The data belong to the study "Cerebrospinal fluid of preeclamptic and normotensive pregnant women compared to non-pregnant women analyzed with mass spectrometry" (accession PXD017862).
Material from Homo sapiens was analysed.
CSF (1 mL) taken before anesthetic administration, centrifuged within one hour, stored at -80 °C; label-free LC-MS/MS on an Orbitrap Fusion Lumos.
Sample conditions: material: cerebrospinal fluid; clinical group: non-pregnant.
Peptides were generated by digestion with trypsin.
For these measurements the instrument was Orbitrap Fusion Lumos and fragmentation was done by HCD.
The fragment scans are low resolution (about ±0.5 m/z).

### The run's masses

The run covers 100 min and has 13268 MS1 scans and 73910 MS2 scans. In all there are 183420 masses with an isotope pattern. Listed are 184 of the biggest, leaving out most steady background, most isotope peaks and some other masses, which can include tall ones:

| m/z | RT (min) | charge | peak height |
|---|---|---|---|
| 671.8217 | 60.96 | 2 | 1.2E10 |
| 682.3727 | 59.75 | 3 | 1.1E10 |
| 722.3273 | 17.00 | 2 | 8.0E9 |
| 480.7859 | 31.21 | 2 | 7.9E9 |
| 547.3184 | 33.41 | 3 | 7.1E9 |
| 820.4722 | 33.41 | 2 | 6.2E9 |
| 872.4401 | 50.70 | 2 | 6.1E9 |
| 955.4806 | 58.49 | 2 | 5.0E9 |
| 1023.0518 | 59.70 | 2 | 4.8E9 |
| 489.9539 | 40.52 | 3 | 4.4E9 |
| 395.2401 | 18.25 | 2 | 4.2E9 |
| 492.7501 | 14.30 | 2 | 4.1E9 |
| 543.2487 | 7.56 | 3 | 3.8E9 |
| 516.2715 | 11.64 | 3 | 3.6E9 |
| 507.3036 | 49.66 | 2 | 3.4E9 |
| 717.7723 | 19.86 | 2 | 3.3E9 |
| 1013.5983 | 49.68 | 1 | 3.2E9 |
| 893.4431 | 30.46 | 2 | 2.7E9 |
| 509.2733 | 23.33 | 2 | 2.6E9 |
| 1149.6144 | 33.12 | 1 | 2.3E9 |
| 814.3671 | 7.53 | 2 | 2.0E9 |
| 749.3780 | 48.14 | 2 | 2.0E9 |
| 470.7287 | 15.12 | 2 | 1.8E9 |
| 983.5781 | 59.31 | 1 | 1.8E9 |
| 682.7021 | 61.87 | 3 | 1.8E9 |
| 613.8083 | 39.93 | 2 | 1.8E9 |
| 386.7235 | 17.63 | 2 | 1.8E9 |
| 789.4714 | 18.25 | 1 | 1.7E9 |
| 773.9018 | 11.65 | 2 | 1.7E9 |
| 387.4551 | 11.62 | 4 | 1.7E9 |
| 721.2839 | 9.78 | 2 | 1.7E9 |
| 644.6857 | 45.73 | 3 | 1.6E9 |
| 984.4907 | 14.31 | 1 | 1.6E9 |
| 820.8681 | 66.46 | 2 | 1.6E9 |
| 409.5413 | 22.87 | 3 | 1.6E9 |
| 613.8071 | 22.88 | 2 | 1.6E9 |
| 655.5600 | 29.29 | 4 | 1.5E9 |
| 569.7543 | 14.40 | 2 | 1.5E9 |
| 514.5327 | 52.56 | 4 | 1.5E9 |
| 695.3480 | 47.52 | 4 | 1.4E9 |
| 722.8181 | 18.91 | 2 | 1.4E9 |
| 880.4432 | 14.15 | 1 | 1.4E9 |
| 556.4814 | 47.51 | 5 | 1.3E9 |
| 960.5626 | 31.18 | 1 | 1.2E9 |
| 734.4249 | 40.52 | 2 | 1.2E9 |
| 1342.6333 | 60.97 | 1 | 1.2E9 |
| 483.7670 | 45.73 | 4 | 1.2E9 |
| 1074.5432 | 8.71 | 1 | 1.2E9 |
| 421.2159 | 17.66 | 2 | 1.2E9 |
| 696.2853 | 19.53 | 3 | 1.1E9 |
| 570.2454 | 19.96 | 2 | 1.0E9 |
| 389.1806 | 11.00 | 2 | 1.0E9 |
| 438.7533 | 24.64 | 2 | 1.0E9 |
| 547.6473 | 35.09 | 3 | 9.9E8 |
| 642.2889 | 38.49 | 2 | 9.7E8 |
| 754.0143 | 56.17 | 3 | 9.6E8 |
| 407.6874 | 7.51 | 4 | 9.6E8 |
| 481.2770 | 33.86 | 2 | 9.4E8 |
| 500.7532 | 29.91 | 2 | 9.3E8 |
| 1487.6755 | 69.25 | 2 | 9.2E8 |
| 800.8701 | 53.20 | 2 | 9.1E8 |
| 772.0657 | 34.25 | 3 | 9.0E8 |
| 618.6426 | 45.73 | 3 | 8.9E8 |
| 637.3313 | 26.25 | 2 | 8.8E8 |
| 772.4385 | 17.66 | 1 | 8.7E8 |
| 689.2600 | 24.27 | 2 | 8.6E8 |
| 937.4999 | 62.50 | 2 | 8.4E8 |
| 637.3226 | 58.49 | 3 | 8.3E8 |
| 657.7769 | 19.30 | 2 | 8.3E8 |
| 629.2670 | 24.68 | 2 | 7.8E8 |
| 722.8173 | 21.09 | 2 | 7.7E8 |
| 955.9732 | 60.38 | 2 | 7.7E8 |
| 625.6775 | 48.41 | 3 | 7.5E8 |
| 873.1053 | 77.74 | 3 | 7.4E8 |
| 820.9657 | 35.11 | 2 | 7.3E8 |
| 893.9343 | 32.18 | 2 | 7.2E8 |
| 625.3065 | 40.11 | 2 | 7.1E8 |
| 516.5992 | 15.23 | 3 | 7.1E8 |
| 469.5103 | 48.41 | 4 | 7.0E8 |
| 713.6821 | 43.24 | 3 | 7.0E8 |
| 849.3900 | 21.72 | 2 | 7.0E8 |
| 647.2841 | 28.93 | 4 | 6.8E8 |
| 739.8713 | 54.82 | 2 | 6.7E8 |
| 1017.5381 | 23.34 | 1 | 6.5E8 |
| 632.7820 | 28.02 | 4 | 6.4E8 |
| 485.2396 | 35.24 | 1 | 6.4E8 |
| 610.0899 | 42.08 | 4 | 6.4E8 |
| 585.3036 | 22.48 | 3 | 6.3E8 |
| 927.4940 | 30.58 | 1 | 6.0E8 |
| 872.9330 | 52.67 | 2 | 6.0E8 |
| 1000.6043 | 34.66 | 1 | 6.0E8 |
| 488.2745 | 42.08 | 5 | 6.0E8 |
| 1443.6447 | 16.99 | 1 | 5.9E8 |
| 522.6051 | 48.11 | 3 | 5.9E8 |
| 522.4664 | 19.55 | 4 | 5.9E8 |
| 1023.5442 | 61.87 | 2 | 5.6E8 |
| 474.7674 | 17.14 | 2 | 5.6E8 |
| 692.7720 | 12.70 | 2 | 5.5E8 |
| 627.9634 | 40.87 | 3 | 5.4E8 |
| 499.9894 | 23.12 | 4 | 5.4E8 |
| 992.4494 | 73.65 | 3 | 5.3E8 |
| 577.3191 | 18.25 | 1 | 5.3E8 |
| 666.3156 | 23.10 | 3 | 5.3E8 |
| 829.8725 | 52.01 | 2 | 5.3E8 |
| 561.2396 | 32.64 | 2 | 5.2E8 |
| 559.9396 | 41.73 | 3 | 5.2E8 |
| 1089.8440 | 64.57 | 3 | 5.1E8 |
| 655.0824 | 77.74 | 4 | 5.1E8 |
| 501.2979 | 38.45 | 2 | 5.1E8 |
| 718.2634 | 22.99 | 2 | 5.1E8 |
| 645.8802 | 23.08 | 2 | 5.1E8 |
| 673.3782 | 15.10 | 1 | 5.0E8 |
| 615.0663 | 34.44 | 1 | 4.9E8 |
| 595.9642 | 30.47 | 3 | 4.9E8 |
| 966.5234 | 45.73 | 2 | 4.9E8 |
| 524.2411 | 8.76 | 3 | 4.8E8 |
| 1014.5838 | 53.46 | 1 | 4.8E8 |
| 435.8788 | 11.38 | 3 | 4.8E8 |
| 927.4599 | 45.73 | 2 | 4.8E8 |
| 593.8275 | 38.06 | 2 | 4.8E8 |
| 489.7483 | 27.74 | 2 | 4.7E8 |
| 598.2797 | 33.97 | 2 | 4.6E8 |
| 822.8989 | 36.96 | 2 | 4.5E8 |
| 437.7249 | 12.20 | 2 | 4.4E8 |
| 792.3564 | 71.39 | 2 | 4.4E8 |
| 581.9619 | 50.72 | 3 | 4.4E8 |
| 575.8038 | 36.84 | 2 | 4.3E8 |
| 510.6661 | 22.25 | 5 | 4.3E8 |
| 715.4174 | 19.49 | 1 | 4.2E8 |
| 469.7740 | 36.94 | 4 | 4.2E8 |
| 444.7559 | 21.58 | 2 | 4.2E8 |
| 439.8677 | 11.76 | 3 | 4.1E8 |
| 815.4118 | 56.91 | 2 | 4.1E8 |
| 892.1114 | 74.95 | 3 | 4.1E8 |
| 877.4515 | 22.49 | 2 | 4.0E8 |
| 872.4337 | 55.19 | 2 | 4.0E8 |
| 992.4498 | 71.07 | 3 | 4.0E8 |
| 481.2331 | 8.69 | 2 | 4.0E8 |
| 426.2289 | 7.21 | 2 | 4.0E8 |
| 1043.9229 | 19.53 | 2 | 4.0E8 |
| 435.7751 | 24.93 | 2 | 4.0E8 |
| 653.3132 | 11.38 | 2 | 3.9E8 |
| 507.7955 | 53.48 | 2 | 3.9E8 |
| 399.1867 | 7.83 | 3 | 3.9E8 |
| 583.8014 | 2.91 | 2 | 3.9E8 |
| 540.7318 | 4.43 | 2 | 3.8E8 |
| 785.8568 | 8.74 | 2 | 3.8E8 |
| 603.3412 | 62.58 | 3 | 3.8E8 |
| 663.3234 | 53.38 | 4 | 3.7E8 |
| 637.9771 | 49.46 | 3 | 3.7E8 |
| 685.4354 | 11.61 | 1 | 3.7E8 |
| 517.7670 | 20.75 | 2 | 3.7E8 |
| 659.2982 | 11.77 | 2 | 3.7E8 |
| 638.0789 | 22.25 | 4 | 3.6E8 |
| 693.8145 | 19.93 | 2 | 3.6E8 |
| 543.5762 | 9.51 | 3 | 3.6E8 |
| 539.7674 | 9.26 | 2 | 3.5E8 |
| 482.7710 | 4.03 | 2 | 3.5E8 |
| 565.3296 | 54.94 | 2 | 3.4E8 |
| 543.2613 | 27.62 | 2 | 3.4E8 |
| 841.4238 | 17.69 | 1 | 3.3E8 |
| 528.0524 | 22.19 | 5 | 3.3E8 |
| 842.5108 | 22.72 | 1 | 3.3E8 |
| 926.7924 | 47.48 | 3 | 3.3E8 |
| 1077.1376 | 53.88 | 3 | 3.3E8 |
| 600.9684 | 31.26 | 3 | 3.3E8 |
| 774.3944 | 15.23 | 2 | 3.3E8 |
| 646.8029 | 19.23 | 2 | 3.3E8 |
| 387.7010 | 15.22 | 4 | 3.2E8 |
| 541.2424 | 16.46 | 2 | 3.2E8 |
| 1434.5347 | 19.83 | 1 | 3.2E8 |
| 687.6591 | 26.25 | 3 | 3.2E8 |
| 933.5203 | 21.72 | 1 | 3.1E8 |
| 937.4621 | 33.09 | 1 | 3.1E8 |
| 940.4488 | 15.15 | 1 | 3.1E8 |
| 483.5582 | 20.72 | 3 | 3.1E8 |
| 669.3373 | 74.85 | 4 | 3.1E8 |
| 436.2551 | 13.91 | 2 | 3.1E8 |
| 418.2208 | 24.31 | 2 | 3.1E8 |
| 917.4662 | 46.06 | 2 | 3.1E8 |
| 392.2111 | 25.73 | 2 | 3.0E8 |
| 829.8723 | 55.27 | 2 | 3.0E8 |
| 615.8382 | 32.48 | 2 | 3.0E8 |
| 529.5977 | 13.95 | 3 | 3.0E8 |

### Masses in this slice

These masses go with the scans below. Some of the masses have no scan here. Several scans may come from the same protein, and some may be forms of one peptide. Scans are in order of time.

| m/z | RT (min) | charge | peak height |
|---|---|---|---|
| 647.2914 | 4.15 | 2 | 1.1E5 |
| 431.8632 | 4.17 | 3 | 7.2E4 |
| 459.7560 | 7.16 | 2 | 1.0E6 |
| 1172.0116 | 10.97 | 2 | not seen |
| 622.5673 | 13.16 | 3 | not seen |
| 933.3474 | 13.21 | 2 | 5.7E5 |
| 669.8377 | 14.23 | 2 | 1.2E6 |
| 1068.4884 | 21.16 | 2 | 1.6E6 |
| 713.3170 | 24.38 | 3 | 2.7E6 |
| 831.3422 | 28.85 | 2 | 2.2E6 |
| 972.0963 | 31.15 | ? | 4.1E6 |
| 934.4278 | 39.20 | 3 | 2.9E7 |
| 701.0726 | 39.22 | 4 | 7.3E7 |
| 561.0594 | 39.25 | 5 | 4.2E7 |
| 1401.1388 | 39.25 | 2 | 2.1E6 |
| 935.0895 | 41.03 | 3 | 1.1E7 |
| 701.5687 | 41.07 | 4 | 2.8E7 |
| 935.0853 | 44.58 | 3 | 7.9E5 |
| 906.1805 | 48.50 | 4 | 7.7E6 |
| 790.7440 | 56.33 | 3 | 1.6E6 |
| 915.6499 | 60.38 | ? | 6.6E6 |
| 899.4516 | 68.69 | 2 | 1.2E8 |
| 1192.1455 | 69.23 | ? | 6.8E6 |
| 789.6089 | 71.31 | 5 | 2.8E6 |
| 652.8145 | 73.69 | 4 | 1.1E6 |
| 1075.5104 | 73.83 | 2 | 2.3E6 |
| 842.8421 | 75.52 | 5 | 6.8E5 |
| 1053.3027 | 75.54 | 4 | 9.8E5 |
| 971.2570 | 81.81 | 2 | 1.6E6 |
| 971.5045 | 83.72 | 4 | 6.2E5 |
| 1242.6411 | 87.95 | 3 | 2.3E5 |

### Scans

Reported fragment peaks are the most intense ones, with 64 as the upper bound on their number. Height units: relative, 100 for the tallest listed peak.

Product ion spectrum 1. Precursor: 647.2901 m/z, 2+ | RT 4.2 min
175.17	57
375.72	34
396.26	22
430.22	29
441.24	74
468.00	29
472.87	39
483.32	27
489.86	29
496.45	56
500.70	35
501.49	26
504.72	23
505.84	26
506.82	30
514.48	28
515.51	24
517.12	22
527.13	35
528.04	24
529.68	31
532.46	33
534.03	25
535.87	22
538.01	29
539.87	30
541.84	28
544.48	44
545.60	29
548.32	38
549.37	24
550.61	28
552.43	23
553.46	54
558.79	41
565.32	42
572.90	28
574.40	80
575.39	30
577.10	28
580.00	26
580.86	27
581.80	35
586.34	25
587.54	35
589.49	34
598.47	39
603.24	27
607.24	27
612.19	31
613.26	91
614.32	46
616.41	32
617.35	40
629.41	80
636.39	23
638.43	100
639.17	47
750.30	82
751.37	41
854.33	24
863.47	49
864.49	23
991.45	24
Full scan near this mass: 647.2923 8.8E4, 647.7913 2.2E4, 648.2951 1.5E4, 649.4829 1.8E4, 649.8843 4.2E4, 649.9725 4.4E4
Identified fragments:
y1 +R	175.17
y3 +HQ(+0.98)	441.24
y5 +GD	613.26
y6 +H	750.30
y6^2	375.72
y7 +L	863.47
y8^2 +A	468.00
y9 +G	991.45
y9^2	496.45
y10^2 +N	553.46
y11^2 +G	581.80
precursor-H2O^2	638.43
y5+i	614.32
y6+i	751.37
y7+i	864.49
Rank 1: MGNGALHGDHQ(+0.98)R
Estimated confidence: fairly confident
From: Complement C1q tumor necrosis factor-related protein 3 (C1QTNF3, Q9BXJ4)

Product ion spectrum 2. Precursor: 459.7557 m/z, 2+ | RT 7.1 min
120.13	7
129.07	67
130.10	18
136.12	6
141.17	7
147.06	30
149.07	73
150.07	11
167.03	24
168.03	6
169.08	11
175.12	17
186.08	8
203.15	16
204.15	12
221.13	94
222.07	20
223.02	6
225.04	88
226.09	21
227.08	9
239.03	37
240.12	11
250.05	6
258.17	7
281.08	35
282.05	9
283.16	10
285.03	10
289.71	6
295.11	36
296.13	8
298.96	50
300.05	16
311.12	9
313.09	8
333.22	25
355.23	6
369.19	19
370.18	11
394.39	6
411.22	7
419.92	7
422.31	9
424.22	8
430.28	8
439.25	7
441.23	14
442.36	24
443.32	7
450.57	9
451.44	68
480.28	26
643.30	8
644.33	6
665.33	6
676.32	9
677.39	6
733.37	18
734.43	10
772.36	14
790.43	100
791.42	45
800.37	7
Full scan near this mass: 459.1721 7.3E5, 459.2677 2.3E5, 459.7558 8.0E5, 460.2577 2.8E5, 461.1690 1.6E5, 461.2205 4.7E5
Identified fragments:
y1 +K	147.06
y3 +GE	333.22
y4 +F	480.28
y6 +PV	676.32
y7 +G	733.37
y8 +G	790.43
b2 +KG	186.08
b5 +GPV	439.25
b7 +FG	643.30
b8 +E	772.36
y1-H2O	129.07
y2-H2O	258.17
b2-NH3	169.08
b5-NH3	422.31
imm F	120.13
y7+i	734.43
y8+i	791.42
Rank 1: KGGPVFGEK
Estimated confidence: confident
From: Protein O-linked-mannose beta-1,2-N-acetylglucosaminyltransferase 1 (POMGNT1, Q8WZA1)

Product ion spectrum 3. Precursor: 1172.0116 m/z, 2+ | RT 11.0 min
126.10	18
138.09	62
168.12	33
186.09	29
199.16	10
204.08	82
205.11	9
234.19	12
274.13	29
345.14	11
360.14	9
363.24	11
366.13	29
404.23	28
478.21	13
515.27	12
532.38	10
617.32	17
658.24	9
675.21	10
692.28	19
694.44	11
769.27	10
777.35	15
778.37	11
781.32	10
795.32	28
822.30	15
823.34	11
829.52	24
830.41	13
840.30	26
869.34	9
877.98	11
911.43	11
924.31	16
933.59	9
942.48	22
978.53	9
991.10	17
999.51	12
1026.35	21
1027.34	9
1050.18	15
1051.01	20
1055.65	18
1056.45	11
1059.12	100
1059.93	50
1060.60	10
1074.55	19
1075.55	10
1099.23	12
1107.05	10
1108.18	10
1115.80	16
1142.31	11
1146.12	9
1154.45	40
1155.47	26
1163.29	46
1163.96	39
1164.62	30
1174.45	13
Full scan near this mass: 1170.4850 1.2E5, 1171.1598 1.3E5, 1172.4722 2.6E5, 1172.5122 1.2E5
Identified fragments:
y2 +SK	234.19
y3 +E	363.24
y4 +D	478.21
y6 +SE	694.44
y7 +S	781.32
y10 +SC(+57.02)N	1142.31
y18^2	1059.12
b5	617.32
b7 +PD	829.52
y3-H2O	345.14
a2	199.16
precursor-H2O^2	1163.29
precursor-NH3^2	1163.96
b7+i	830.41
Rank 1: ILPHRPDNEESC(+57.02)NSSEDESK
Estimated confidence: confident
From: Autotaxin (ENPP2, Q13822)

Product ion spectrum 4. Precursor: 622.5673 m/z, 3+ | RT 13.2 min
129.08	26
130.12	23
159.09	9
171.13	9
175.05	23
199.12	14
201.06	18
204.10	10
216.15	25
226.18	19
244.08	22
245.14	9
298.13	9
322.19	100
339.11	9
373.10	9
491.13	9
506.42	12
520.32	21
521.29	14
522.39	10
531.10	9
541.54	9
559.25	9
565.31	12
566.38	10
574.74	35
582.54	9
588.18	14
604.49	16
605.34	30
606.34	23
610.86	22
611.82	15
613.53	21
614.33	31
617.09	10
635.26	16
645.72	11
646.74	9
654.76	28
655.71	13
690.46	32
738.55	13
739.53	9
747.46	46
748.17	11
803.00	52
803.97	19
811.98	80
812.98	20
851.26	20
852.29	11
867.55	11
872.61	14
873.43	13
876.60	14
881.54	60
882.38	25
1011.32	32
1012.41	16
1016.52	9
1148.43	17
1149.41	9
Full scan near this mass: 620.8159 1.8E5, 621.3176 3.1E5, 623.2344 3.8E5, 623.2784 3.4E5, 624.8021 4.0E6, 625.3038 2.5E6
Identified fragments: none
Rank 1: no confident match

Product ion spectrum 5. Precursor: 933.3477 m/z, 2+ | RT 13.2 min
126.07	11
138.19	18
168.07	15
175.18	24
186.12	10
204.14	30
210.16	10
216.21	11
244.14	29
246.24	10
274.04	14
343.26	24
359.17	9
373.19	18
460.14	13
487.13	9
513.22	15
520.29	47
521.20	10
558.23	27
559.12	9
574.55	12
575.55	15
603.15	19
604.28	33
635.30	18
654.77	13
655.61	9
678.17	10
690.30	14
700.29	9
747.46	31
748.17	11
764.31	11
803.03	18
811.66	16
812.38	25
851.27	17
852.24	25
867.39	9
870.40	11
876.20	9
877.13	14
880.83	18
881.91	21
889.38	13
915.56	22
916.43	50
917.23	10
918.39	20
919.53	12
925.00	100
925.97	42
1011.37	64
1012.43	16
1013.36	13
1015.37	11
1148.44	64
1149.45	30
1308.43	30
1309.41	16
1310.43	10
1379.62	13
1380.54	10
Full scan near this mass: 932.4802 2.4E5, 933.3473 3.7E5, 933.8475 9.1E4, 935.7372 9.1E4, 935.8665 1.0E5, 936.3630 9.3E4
Identified fragments: none
Rank 1: no confident match

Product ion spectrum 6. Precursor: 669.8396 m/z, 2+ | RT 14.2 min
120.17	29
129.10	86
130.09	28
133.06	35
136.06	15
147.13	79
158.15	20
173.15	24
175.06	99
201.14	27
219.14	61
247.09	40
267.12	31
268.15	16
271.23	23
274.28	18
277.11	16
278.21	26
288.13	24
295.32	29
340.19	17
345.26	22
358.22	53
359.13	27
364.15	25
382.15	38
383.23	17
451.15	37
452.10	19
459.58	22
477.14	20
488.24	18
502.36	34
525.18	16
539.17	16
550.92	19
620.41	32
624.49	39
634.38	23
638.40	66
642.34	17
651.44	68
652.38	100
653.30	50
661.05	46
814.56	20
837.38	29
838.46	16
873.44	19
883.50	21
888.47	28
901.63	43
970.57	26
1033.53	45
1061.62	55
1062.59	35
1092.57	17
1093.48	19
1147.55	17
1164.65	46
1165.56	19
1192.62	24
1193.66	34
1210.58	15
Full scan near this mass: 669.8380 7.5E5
Identified fragments:
y1 +K	147.13
y2 +M	278.21
y4 +SC(+57.02)	525.18
y7 +PTN	837.38
y9 +VR	1092.57
y10^2 +F	620.41
b2 +VF	247.09
b4 +VR	502.36
b7 +PTN	814.56
b8 +S	901.63
b9 +C(+57.02)	1061.62
b10 +M	1192.62
y1-H2O	129.10
b8-H2O	883.50
a2	219.14
precursor-H2O^2	661.05
imm F	120.17
y7+i	838.46
b9+i	1062.59
Rank 1: VFVRPTNSC(+57.02)MK
Estimated confidence: confident
From: Ephrin-A5 (EFNA5, P52803)

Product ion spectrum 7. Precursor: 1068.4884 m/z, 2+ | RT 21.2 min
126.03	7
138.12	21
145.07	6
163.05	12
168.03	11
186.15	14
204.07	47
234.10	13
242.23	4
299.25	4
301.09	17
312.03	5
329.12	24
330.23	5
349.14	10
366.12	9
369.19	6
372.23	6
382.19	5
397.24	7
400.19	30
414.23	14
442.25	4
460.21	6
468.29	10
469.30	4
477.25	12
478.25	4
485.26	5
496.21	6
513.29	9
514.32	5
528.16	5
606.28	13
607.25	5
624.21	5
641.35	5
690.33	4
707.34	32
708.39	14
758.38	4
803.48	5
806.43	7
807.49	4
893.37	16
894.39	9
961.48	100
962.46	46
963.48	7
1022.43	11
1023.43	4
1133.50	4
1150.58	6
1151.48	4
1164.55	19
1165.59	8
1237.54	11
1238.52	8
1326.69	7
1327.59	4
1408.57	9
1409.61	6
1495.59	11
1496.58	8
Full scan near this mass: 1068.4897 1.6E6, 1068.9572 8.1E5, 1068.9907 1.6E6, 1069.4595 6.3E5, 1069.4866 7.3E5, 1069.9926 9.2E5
Identified fragments:
y2 +SK	234.10
y3 +D	349.14
y4 +Q	477.25
y5 +E	606.28
y6 +T	707.34
y7 +V	806.43
y8 +S	893.37
y9 +E	1022.43
y10 +Q	1150.58
y11 +S	1237.54
y13 +GN	1408.57
y14 +S	1495.59
y18^2	961.48
b3 +VDN	329.12
b4 +A	400.19
b5 +L	513.29
b6 +Q	641.35
y4-NH3	460.21
y6-NH3	690.33
y10-NH3	1133.50
b3-NH3	312.03
b4-H2O	382.19
b5-NH3	496.21
b6-NH3	624.21
a3	301.09
a4	372.23
a5	485.26
y4+i	478.25
y5+i	607.25
y6+i	708.39
y7+i	807.49
y8+i	894.39
y9+i	1023.43
y10+i	1151.48
y11+i	1238.52
y13+i	1409.61
y14+i	1496.58
Rank 1: VDNALQSGNSQESVTEQDSK
Estimated confidence: confident
From: Immunoglobulin kappa constant (IGKC, P01834) (or a close relative)

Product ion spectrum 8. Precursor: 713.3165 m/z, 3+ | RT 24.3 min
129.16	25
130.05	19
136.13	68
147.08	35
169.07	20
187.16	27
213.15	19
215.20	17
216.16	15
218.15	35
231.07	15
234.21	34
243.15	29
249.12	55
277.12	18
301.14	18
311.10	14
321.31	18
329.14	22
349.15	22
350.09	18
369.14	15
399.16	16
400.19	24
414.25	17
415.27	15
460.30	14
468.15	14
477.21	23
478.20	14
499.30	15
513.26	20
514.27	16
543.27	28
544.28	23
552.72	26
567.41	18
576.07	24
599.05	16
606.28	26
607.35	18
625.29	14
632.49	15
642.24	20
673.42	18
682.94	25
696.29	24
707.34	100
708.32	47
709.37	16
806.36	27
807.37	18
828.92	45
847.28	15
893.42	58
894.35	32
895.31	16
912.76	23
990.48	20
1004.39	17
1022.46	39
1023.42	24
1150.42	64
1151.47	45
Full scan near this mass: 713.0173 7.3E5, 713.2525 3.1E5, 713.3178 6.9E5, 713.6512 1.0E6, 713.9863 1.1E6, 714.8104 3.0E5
Against scan 7, this peptide measures about 1.97 Da heavier. Shared peaks include scan 7's y2, y3, y4, y5, y6, y7, y8 and y9.
Identified fragments:
y1 +K	147.08
y2 +S	234.21
y3 +D	349.15
y4 +Q	477.21
y5 +E	606.28
y6 +T	707.34
y7 +V	806.36
y8 +S	893.42
y9 +E	1022.46
b2 +VD	215.20
b3 +N	329.14
b4 +A	400.19
b5 +L	513.26
b6 +Q(+0.98)	642.24
y10-H2O^2	567.41
b3-H2O	311.10
b6-NH3	625.29
a2	187.16
a3	301.14
y6+i	708.32
y7+i	807.37
y8+i	894.35
y9+i	1023.42
Rank 1: VDNALQ(+0.98)SGNSQ(+0.98)ESVTEQDSK
Estimated confidence: tentative
Alternatives: VDNALQ(+0.98)SGN(+0.98)SQESVTEQDSK [doubtful]; VDNALQSGN(+0.98)SQ(+0.98)ESVTEQDSK [doubtful]
The fragments leave the site open.
From: Immunoglobulin kappa constant (IGKC, P01834) (or a close relative)

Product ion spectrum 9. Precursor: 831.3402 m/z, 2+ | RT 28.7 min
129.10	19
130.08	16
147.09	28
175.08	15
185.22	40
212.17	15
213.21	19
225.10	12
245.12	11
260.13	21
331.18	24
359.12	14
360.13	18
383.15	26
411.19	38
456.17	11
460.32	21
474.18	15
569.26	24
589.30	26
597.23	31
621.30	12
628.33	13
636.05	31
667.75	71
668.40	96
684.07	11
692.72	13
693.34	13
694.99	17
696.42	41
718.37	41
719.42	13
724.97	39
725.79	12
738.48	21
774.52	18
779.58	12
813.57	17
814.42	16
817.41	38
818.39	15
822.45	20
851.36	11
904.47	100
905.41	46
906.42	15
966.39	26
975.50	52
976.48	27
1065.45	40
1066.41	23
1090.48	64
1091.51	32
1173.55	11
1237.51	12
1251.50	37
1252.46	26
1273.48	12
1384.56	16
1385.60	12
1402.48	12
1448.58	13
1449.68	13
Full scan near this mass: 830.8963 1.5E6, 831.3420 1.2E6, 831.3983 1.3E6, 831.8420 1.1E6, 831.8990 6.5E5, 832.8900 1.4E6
Identified fragments:
y1 +K	147.09
y2 +I	260.13
y5 +CEE	621.30
y7 +DD	851.36
y8 +D	966.39
y9 +V	1065.45
y10 +W	1251.50
y11^2 +H	694.99
y12^2 +S	738.48
b4	411.19
b5 +W	597.23
b6 +V	696.42
b11	1273.48
b12 +E	1402.48
y1-H2O	129.10
y6-H2O	718.37
b12-H2O	1384.56
a4	383.15
a5	569.26
precursor-H2O^2	822.45
y6-H2O+i	719.42
y9+i	1066.41
y10+i	1252.46
b12-H2O+i	1385.60
Rank 1: GESHWVDDDCEEIK
Estimated confidence: confident
From: Autotaxin (ENPP2, Q13822)

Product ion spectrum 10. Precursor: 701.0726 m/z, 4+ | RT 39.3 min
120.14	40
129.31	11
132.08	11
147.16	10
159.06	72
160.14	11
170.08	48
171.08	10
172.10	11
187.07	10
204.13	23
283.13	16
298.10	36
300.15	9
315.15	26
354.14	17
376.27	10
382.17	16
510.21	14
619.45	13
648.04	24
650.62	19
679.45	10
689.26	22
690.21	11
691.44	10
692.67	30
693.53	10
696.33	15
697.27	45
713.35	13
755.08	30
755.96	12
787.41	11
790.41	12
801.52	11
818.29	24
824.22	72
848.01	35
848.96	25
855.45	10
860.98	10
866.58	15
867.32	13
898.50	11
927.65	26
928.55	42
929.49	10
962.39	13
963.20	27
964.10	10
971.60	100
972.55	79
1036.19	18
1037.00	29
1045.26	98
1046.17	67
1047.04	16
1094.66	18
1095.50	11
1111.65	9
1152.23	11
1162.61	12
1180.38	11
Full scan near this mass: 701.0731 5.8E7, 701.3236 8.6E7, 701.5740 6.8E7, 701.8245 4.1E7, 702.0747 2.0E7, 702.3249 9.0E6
Identified fragments:
y1 +K	147.16
y3 +TQ	376.27
y6 +NHY	790.41
y9 +ALH	1111.65
y11^2 +HE	689.26
y12^2 +M	755.08
y14^2 +SV	848.01
y16^2 +SC(+57.02)	971.60
y17^2 +F	1045.26
y18^2 +V	1094.66
y20^2 +GN	1180.38
b2 +WQ	315.15
b6	713.35
b2-NH3	298.10
b6-NH3	696.33
imm F	120.14
imm W	159.06
Rank 1: WQQGNVFSC(+57.02)SVMHEALHNHYTQK
Estimated confidence: confident
From: Immunoglobulin gamma-1 heavy chain (P0DOX5) (or a close relative)

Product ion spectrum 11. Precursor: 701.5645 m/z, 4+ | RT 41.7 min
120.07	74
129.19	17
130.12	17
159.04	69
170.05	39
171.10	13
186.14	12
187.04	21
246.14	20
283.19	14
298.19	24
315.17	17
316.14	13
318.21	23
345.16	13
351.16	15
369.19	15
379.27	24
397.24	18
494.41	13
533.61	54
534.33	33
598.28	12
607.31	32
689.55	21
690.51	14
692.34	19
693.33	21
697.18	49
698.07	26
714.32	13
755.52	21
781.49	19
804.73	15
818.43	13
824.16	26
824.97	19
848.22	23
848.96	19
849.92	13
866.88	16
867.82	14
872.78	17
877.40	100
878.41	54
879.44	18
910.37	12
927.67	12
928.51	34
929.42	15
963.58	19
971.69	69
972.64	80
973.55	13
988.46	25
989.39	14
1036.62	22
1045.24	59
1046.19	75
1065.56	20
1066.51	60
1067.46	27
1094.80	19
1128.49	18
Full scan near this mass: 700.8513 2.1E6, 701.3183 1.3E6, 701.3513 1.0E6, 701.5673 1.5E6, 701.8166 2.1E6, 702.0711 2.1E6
Identified fragments:
y16^2	971.69
y17^2 +F	1045.24
b2 +WQ	315.17
b6	714.32
y1-H2O	129.19
y1-NH3	130.12
y7-H2O	910.37
b2-NH3	298.19
b5-NH3 or b10^2	598.28
y12^2 or b19^3	755.52
y7 or y15^2	928.51
precursor-H2O^4	697.18
imm F	120.07
imm W	159.04
Rank 1: WQQ(+0.98)GNVFSC(+57.02)SVMHEALHNHYTQ(+0.98)K
Estimated confidence: tentative
Alternatives: WQQ(+0.98)GNVFSC(+57.02)SVMHEALHN(+0.98)HYTQK [doubtful]; WQQGN(+0.98)VFSC(+57.02)SVMHEALHNHYTQ(+0.98)K [doubtful]; WQQGN(+0.98)VFSC(+57.02)SVMHEALHN(+0.98)HYTQK [doubtful]
The fragments leave the site open.
From: Immunoglobulin gamma-1 heavy chain (P0DOX5) (or a close relative)

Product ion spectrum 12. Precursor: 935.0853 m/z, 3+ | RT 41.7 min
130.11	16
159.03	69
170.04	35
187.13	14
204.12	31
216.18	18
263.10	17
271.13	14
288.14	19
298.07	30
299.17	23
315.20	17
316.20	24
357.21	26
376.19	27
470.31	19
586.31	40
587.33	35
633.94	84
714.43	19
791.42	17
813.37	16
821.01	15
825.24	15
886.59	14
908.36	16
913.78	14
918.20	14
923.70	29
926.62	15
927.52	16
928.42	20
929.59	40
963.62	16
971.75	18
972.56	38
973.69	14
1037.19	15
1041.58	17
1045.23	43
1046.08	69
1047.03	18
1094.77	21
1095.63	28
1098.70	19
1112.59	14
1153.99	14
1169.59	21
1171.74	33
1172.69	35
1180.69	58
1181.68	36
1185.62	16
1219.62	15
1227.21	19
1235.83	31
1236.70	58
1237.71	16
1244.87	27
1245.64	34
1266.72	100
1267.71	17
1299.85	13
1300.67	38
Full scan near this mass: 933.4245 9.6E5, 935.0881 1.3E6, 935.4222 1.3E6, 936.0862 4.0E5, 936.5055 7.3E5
Identified fragments:
y3 +TQK	376.19
y6 +N(+0.98)HY	791.42
y8 +LH	1041.58
y9 +A	1112.59
y16^2	971.75
y17^2 +F	1045.23
y20^2 +GNV	1180.69
y21^2 +Q	1244.87
b2 +WQ(+0.98)	316.20
b6	714.43
b22^3	886.59
y1-NH3	130.11
b2-H2O	298.07
a2	288.14
y7 or y15^2	928.42
imm W	159.03
Rank 1: WQ(+0.98)QGNVFSC(+57.02)SVMHEALHN(+0.98)HYTQK
Estimated confidence: doubtful
Alternatives: WQQ(+0.98)GNVFSC(+57.02)SVMHEALHN(+0.98)HYTQK [doubtful]; WQQGN(+0.98)VFSC(+57.02)SVMHEALHN(+0.98)HYTQK [doubtful]; WQ(+0.98)QGNVFSC(+57.02)SVMHEALHNHYTQ(+0.98)K [doubtful]
The fragments leave the site open.
From: Immunoglobulin gamma-1 heavy chain (P0DOX5) (or a close relative), if the peptide is right

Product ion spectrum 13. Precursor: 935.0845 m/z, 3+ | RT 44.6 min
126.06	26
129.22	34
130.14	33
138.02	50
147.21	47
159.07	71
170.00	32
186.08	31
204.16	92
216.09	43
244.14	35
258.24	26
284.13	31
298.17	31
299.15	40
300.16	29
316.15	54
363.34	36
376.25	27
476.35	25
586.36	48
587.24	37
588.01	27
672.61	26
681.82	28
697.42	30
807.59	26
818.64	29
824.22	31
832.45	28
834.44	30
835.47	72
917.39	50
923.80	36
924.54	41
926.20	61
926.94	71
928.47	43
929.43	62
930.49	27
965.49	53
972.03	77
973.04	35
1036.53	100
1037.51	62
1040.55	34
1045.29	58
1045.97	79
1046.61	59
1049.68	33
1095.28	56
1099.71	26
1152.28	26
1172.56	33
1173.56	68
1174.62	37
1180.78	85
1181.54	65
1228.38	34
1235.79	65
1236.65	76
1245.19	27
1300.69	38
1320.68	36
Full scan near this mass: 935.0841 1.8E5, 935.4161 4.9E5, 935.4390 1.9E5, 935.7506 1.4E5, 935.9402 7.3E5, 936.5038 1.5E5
Compared with scan 10, the neutral mass is about 1.97 Da heavier. The peaks in common include scan 10's y1, y3, y16^2 and y20^2.
Identified fragments:
y1 +K	147.21
y3 +TQ	376.25
y7	928.47
y16^2	972.03
y18^2 +VF	1095.28
y19^2 +N	1152.28
y20^2 +G	1180.78
b2 +WQ(+0.98)	316.15
y1-H2O	129.22
y2-NH3	258.24
imm W	159.07
Rank 1: WQ(+0.98)QGNVFSC(+57.02)SVMHEALHN(+0.98)HYTQK
Estimated confidence: tentative
Alternatives: WQ(+0.98)QGNVFSC(+57.02)SVMHEALHNHYTQ(+0.98)K [doubtful]
The fragments leave the site open.
From: Immunoglobulin gamma-1 heavy chain (P0DOX5) (or a close relative), if the peptide is right

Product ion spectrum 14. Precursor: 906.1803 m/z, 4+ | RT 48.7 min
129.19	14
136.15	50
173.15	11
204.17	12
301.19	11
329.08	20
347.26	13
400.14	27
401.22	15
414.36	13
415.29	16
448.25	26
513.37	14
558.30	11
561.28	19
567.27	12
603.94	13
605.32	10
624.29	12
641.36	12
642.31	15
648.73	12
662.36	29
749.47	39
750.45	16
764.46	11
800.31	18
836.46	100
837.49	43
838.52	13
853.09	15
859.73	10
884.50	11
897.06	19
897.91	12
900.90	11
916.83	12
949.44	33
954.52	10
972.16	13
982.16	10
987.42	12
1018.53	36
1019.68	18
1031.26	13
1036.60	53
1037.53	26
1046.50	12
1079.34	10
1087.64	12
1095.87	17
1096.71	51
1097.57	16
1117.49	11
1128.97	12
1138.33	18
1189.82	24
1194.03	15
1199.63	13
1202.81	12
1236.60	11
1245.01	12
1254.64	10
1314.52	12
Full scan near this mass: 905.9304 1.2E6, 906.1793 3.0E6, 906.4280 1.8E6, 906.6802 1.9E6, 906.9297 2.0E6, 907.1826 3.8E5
Identified fragments:
y3 +LSK	347.26
y4 +T	448.25
y5 +L	561.28
y6 +T	662.36
y7 +S	749.47
y8 +S	836.46
y9 +L	949.44
y10 +S	1036.60
y11 +Y	1199.63
y17^2	916.83
y20^2 +TEQ	1095.87
b3 +VDN	329.08
b4 +A	400.14
b5 +L	513.37
b6 +Q(+0.98)	642.31
b10	987.42
b21^2	1117.49
y10-H2O	1018.53
b6-H2O	624.29
b13-NH3	1314.52
a3	301.19
imm Y	136.15
y7+i	750.45
y8+i	837.49
y10-H2O+i	1019.68
y10+i	1037.53
Rank 1: VDNALQ(+0.98)SGNSQESVTEQDSKDSTYSLSSTLTLSK as its M+1 isotope
Estimated confidence: tentative
Alternatives: VDNALQSGNSQESVTEQ(+0.98)DSKDSTYSLSSTLTLSK as its M+1 isotope [doubtful]
From: Immunoglobulin kappa constant (IGKC, P01834) (or a close relative)

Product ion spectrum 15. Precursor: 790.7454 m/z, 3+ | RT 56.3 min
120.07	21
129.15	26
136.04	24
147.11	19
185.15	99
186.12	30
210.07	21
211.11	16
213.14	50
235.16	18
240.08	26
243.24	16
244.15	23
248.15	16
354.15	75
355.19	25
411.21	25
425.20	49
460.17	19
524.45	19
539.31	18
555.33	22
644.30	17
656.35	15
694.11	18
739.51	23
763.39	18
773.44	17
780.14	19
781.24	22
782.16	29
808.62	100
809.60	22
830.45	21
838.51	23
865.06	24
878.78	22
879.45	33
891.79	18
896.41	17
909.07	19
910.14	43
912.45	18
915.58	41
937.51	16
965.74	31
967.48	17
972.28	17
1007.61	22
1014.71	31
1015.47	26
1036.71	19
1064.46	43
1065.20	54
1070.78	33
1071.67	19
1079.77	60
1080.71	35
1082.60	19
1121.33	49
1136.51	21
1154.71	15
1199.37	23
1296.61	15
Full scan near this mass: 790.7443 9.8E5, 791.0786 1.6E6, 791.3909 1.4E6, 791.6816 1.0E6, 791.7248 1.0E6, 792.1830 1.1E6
Identified fragments:
y1 +K	147.11
y2 +T	248.15
y3 +Y	411.21
y4 +L	524.45
y7 +SGL	781.24
y8 +D	896.41
y9 +A	967.48
y10 +D	1082.60
y12 +DV	1296.61
y16^2	879.45
y19^2 +NSA	1014.71
y20^2 +E	1079.77
y21^2 +L	1136.51
b2 +VL	213.14
b8^2	425.20
y1-H2O	129.15
y7-H2O	763.39
a2	185.15
imm Y	136.04
Rank 1: VLENSAPHLLDVDADSGLLYTK
Estimated confidence: confident
From: Protocadherin-17 (PCDH17, O14917)

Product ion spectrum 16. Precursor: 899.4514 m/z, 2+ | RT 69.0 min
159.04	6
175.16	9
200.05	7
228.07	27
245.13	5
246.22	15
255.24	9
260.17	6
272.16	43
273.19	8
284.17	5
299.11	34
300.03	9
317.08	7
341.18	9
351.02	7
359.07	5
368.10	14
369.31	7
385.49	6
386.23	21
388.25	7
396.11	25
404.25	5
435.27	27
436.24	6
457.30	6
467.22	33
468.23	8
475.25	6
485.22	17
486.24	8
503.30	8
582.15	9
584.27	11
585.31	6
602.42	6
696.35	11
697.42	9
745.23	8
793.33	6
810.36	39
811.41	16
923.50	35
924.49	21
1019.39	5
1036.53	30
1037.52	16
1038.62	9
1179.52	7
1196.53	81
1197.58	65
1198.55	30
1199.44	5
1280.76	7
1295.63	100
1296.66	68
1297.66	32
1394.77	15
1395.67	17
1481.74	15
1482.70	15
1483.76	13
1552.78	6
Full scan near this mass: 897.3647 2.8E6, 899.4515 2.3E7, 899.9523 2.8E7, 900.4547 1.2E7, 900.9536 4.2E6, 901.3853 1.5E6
Identified fragments:
y1 +R	175.16
y2 +P	272.16
y3 +Y	435.27
y4 +F	582.15
y5 +N	696.35
y6 +N	810.36
y7 +L	923.50
y8 +L	1036.53
y9 +C(+57.02)	1196.53
y10 +V	1295.63
y11 +V	1394.77
y12 +S	1481.74
y13 +A	1552.78
b3 +SGT	246.22
b4 +A	317.08
b5 +S	404.25
b6 +V	503.30
b7 +V	602.42
y6-NH3	793.33
y9-NH3	1179.52
b3-H2O	228.07
b4-H2O	299.11
b5-H2O	386.23
b6-H2O	485.22
b7-H2O	584.27
a6	475.25
y3+i	436.24
y6+i	811.41
y7+i	924.49
y8+i	1037.52
y9+i	1197.58
y10+i	1296.66
y12+i	1482.70
Rank 1: SGTASVVC(+57.02)LLNNFYPR
Estimated confidence: confident
From: Immunoglobulin kappa constant (IGKC, P01834) (or a close relative)

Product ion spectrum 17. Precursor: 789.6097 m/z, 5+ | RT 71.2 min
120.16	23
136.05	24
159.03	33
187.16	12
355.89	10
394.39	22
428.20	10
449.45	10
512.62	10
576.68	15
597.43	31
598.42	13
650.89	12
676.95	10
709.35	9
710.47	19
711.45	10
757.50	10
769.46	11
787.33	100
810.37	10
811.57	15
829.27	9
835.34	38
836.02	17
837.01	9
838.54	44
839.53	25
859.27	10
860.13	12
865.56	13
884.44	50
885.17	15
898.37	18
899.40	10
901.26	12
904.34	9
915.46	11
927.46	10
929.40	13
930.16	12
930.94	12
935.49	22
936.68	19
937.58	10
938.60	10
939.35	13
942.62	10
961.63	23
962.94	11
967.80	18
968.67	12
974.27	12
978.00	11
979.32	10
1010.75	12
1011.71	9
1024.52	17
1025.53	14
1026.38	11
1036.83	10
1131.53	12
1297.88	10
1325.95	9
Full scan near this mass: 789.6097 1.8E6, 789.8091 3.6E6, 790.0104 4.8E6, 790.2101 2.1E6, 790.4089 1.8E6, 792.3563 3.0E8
Identified fragments:
y4	428.20
y7 +PDF	787.33
y7^2	394.39
y8 +Q	915.46
y10 +SE	1131.53
y25^3	974.27
b5	597.43
b6 +L	710.47
b6^2	355.89
b7 +Q	838.54
b8 +W	1024.52
b21^3	835.34
b22^2 +F	1325.95
b22^3	884.44
y8-NH3	898.37
imm F	120.16
imm Y	136.05
imm W	159.03
b5+i	598.42
b6+i	711.45
b7+i	839.53
y8-NH3+i	899.40
b8+i	1025.53
Rank 1: RILTILQWLTLPDHERPSVYAFYSEQPDFSGHK
Estimated confidence: confident
From: Autotaxin (ENPP2, Q13822)

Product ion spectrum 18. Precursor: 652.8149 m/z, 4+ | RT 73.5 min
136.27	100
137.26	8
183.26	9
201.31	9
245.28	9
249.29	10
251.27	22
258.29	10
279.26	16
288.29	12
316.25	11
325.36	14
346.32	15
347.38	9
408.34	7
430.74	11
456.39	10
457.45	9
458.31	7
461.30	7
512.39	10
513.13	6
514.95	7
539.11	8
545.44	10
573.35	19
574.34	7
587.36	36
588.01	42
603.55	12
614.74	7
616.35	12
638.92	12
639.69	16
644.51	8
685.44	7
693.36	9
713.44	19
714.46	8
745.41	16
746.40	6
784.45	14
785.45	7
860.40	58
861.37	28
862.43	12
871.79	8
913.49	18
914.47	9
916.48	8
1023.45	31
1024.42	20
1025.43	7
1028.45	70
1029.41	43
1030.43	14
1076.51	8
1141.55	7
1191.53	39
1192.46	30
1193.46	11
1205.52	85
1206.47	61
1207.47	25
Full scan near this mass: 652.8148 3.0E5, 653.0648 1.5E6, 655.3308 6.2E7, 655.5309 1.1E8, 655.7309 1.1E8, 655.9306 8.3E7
Identified fragments: none
Rank 1: unidentified

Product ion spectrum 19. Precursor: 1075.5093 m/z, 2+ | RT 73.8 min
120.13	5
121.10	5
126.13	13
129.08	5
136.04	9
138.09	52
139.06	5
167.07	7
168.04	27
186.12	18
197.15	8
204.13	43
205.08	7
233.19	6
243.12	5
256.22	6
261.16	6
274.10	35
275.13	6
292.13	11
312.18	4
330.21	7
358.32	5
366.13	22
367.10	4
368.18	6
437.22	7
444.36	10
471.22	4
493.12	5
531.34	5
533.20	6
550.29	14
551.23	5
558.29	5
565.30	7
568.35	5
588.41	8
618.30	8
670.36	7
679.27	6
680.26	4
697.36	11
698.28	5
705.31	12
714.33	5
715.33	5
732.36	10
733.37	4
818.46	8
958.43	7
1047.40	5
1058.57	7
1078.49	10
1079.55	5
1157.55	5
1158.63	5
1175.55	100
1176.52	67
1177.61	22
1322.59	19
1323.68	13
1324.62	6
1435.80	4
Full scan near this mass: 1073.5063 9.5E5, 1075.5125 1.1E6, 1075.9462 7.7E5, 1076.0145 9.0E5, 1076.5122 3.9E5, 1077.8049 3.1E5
Identified fragments:
y4	444.36
y5 +S	531.34
y6 +S	618.30
y7 +S	705.31
y8 +L	818.46
y10 +PY	1078.49
y11 +P	1175.55
y11^2	588.41
y12 +F	1322.59
y13 +L	1435.80
b2 +Q(+0.98)M	261.16
y1-H2O	129.08
y11-H2O	1157.55
y11-NH3	1158.63
b2-H2O	243.12
b4-H2O	493.12
b5-H2O	550.29
b6-H2O	697.36
b8-NH3	958.43
a2	233.19
imm F	120.13
imm Y	136.04
y10+i	1079.55
y11+i	1176.52
y12+i	1323.68
Rank 1: Q(+0.98)MSYGFLFPPYLSSSPEAK
Estimated confidence: confident
From: Autotaxin (ENPP2, Q13822)

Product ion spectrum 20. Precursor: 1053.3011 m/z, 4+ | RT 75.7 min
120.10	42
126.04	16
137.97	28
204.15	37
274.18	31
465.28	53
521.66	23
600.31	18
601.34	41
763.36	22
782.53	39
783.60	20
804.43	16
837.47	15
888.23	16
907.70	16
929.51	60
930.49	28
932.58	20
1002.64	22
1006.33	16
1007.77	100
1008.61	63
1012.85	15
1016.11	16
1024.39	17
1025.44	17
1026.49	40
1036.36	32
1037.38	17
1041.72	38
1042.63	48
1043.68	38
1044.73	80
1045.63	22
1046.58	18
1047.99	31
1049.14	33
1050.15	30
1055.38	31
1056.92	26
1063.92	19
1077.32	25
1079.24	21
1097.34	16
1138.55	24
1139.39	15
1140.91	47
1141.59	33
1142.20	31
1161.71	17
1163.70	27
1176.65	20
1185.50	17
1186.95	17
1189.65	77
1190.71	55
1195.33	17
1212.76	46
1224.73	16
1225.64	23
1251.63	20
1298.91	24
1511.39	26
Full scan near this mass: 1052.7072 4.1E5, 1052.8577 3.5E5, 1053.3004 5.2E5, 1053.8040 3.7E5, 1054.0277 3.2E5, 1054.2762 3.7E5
Identified fragments:
y5	600.31
y6 +Y	763.36
y8 +NF	1024.39
y9 +N	1138.55
y10 +L	1251.63
y19^2	1063.92
y27^3	1007.77
y31^3	1176.65
b8	782.53
b9 +F	929.51
b9^2	465.28
b11 +IF	1189.65
b20-H2O^2	1077.32
a11	1161.71
b10 or b19^2	1042.63
imm F	120.10
b8+i	783.60
b9+i	930.49
y9+i	1139.39
b11+i	1190.71
Rank 1: RTVAAPSVFIFPPSDEQLKSGTASVVC(+57.02)LLNNFYPREAK as its M+1 isotope
Estimated confidence: fairly confident
From: Immunoglobulin kappa constant (IGKC, P01834)

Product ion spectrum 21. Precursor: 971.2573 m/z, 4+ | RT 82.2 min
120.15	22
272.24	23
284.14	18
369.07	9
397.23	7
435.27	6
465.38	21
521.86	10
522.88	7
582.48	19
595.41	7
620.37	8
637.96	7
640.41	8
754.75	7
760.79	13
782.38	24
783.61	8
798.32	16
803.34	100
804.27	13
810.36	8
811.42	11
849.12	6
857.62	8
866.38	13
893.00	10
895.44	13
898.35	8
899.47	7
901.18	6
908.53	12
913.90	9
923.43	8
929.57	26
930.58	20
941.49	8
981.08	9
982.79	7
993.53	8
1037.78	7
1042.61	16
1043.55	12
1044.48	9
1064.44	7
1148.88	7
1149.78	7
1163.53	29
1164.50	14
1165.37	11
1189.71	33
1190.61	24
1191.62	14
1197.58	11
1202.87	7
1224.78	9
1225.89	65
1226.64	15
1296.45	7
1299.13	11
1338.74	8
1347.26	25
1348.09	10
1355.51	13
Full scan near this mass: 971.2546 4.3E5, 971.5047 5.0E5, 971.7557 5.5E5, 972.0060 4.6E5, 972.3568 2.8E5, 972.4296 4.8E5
Identified fragments:
y2 +PR	272.24
y3 +Y	435.27
y4 +F	582.48
y6 +NN(+0.98)	811.42
y9 +C(+57.02)LL	1197.58
y23^2	1299.13
y23^3	866.38
y24^2 +P	1347.26
b8	782.38
b9 +F	929.57
b9^2	465.38
b10^2 +I	521.86
b11 +F	1189.71
b11^2	595.41
b10 or b19^2	1042.61
imm F	120.15
b11+i	1190.61
Rank 1: RTVAAPSVFIFPPSDEQLKSGTASVVC(+57.02)LLNN(+0.98)FYPR
Estimated confidence: tentative
Alternatives: RTVAAPSVFIFPPSDEQLKSGTASVVC(+57.02)LLNNFYPR as its M+1 isotope [doubtful]; RTVAAPSVFIFPPSDEQLKSGTASVVC(+57.02)LLN(+0.98)NFYPR [doubtful]
From: Immunoglobulin kappa constant (IGKC, P01834)

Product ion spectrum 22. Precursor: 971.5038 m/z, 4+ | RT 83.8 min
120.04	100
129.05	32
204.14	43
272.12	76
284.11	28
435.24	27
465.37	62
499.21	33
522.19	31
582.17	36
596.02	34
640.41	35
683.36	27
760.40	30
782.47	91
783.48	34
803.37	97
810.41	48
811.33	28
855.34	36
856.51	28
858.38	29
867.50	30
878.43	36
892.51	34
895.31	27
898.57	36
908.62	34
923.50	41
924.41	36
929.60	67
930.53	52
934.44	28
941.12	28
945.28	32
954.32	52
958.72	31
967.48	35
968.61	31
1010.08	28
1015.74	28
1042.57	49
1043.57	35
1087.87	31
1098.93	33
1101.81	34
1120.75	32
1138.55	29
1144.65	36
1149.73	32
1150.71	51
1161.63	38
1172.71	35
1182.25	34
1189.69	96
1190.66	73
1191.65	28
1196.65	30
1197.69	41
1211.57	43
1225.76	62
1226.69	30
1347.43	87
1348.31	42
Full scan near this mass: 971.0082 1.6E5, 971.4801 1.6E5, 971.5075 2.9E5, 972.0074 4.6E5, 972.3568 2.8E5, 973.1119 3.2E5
Identified fragments:
y2 +PR	272.12
y3 +Y	435.24
y4 +F	582.17
y9	1197.69
y24^2	1347.43
y24^3	898.57
b5	499.21
b7 +PS	683.36
b8 +V	782.47
b9 +F	929.60
b9^2	465.37
b11 +IF	1189.69
b16^2	858.38
a1	129.05
b10 or b19^2	1042.57
imm F	120.04
b8+i	783.48
b11+i	1190.66
Rank 1: RTVAAPSVFIFPPSDEQLKSGTASVVC(+57.02)LLN(+0.98)NFYPR as its M+1 isotope
Estimated confidence: tentative
Alternatives: RTVAAPSVFIFPPSDEQ(+0.98)LKSGTASVVC(+57.02)LLNNFYPR as its M+1 isotope [doubtful]
From: Immunoglobulin kappa constant (IGKC, P01834)

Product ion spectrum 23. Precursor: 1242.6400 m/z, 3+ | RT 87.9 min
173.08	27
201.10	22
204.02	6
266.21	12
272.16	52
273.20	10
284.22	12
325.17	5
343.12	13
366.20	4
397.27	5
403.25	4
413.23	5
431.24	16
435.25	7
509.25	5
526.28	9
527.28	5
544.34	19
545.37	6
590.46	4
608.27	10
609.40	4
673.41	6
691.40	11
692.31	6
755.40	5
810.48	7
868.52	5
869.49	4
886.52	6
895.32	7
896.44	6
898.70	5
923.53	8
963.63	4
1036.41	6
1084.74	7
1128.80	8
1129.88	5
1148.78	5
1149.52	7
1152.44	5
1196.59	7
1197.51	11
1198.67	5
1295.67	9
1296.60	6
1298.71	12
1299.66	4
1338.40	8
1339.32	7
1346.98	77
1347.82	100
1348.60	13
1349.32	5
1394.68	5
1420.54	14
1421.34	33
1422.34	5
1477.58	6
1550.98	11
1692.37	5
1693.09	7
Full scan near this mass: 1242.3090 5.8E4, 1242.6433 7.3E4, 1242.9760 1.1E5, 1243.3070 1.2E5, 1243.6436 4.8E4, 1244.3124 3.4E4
Against scan 16, the neutral mass is about 1928.01 Da heavier. The peaks in common include that scan's y3, y6, y7, y9, y10 and y11.
Identified fragments:
y3 +YPR	435.25
y6 +NNF	810.48
y7 +L	923.53
y9 +C(+57.02)L	1196.59
y10 +V	1295.67
y11 +V	1394.68
y17^2	963.63
y19^2 +Q(+0.98)L	1084.74
y23^2	1298.71
y24^2 +P	1346.98
y25^2 +F	1420.54
y27^2 +FI	1550.98
y30^2 +PSV	1692.37
b2 +TV	201.10
b4 +AA	343.12
b9	886.52
y21-H2O^2	1197.51
b4-H2O	325.17
b6-H2O	509.25
b7-H2O	608.27
b8-H2O	755.40
b9-H2O	868.52
a2	173.08
y2 or b3	272.16
b7-H2O+i	609.40
Rank 1: TVAAPSVFIFPPSDEQ(+0.98)LKSGTASVVC(+57.02)LLNNFYPR
Estimated confidence: leaning
Alternatives: TVAAPSVFIFPPSDEQLKSGTASVVC(+57.02)LLNNFYPR as its M+1 isotope [doubtful]
The 1 Da shift has two readings: isotope or deamidation.
From: Immunoglobulin kappa constant (IGKC, P01834) (or a close relative)

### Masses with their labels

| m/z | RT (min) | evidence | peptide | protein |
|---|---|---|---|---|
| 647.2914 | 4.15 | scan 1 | MGNGALHGDHQ(+0.98)R | C1QTNF3 |
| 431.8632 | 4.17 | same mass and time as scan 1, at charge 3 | MGNGALHGDHQ(+0.98)R | C1QTNF3 |
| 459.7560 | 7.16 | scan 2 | KGGPVFGEK | POMGNT1 |
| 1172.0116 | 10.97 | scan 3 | ILPHRPDNEESC(+57.02)NSSEDESK | ENPP2 |
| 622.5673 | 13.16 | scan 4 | unknown | - |
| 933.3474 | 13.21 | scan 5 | unknown | - |
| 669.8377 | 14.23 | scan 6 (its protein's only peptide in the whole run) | VFVRPTNSC(+57.02)MK | EFNA5 (rests on one peptide) |
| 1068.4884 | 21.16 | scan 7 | VDNALQSGNSQESVTEQDSK | IGKC (or a close relative) |
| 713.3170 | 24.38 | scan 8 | VDNALQ(+0.98)SGNSQ(+0.98)ESVTEQDSK (site uncertain) | IGKC (or a close relative) |
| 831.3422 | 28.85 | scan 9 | GESHWVDDDCEEIK | ENPP2 |
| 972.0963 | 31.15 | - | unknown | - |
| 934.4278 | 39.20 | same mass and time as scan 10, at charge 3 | WQQGNVFSC(+57.02)SVMHEALHNHYTQK | Immunoglobulin gamma-1 heavy chain (P0DOX5) (or a close relative) |
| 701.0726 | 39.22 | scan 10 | WQQGNVFSC(+57.02)SVMHEALHNHYTQK | Immunoglobulin gamma-1 heavy chain (P0DOX5) (or a close relative) |
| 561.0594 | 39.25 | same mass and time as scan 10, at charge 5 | WQQGNVFSC(+57.02)SVMHEALHNHYTQK | Immunoglobulin gamma-1 heavy chain (P0DOX5) (or a close relative) |
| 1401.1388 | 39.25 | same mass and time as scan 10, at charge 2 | WQQGNVFSC(+57.02)SVMHEALHNHYTQK | Immunoglobulin gamma-1 heavy chain (P0DOX5) (or a close relative) |
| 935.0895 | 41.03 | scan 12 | WQ(+0.98)QGNVFSC(+57.02)SVMHEALHN(+0.98)HYTQK (only a guess) | Immunoglobulin gamma-1 heavy chain (P0DOX5) (or a close relative), if the peptide is right |
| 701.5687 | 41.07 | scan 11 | WQQ(+0.98)GNVFSC(+57.02)SVMHEALHNHYTQ(+0.98)K (site uncertain) | Immunoglobulin gamma-1 heavy chain (P0DOX5) (or a close relative) |
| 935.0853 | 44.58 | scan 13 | WQ(+0.98)QGNVFSC(+57.02)SVMHEALHN(+0.98)HYTQK (uncertain) | Immunoglobulin gamma-1 heavy chain (P0DOX5) (or a close relative), if the peptide is right |
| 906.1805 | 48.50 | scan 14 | VDNALQ(+0.98)SGNSQESVTEQDSKDSTYSLSSTLTLSK as its M+1 isotope (uncertain) | IGKC (or a close relative) |
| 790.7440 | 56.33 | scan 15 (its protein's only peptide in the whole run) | VLENSAPHLLDVDADSGLLYTK | PCDH17 (rests on one peptide) |
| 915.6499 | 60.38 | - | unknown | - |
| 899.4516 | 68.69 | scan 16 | SGTASVVC(+57.02)LLNNFYPR | IGKC (or a close relative) |
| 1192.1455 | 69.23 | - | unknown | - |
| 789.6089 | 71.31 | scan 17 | RILTILQWLTLPDHERPSVYAFYSEQPDFSGHK | ENPP2 |
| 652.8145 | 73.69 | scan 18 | unknown | - |
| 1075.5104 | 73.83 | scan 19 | Q(+0.98)MSYGFLFPPYLSSSPEAK | ENPP2 |
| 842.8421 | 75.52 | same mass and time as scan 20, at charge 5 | RTVAAPSVFIFPPSDEQLKSGTASVVC(+57.02)LLNNFYPREAK as its M+1 isotope | IGKC |
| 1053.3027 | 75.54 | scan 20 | RTVAAPSVFIFPPSDEQLKSGTASVVC(+57.02)LLNNFYPREAK as its M+1 isotope | IGKC |
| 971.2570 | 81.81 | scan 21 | RTVAAPSVFIFPPSDEQLKSGTASVVC(+57.02)LLNN(+0.98)FYPR (modification uncertain) | IGKC |
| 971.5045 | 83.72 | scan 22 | RTVAAPSVFIFPPSDEQLKSGTASVVC(+57.02)LLN(+0.98)NFYPR as its M+1 isotope (uncertain) | IGKC |
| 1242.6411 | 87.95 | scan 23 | TVAAPSVFIFPPSDEQ(+0.98)LKSGTASVVC(+57.02)LLNNFYPR (uncertain) | IGKC (or a close relative) |

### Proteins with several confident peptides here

- Scans 3, 9, 17 and 19: 4 peptides of Autotaxin (ENPP2, Q13822). These scans cover residues 140-153, 285-317, 675-693 and 795-814 of its 863 residues.
- Scans 7, 8, 14, 16, 20, 21, 22 and 23: 6 peptides of Immunoglobulin kappa constant (IGKC, P01834). These scans cover residues 1-38 and 43-76 of its 107 residues. 4 of the peptides could also come from a close relative.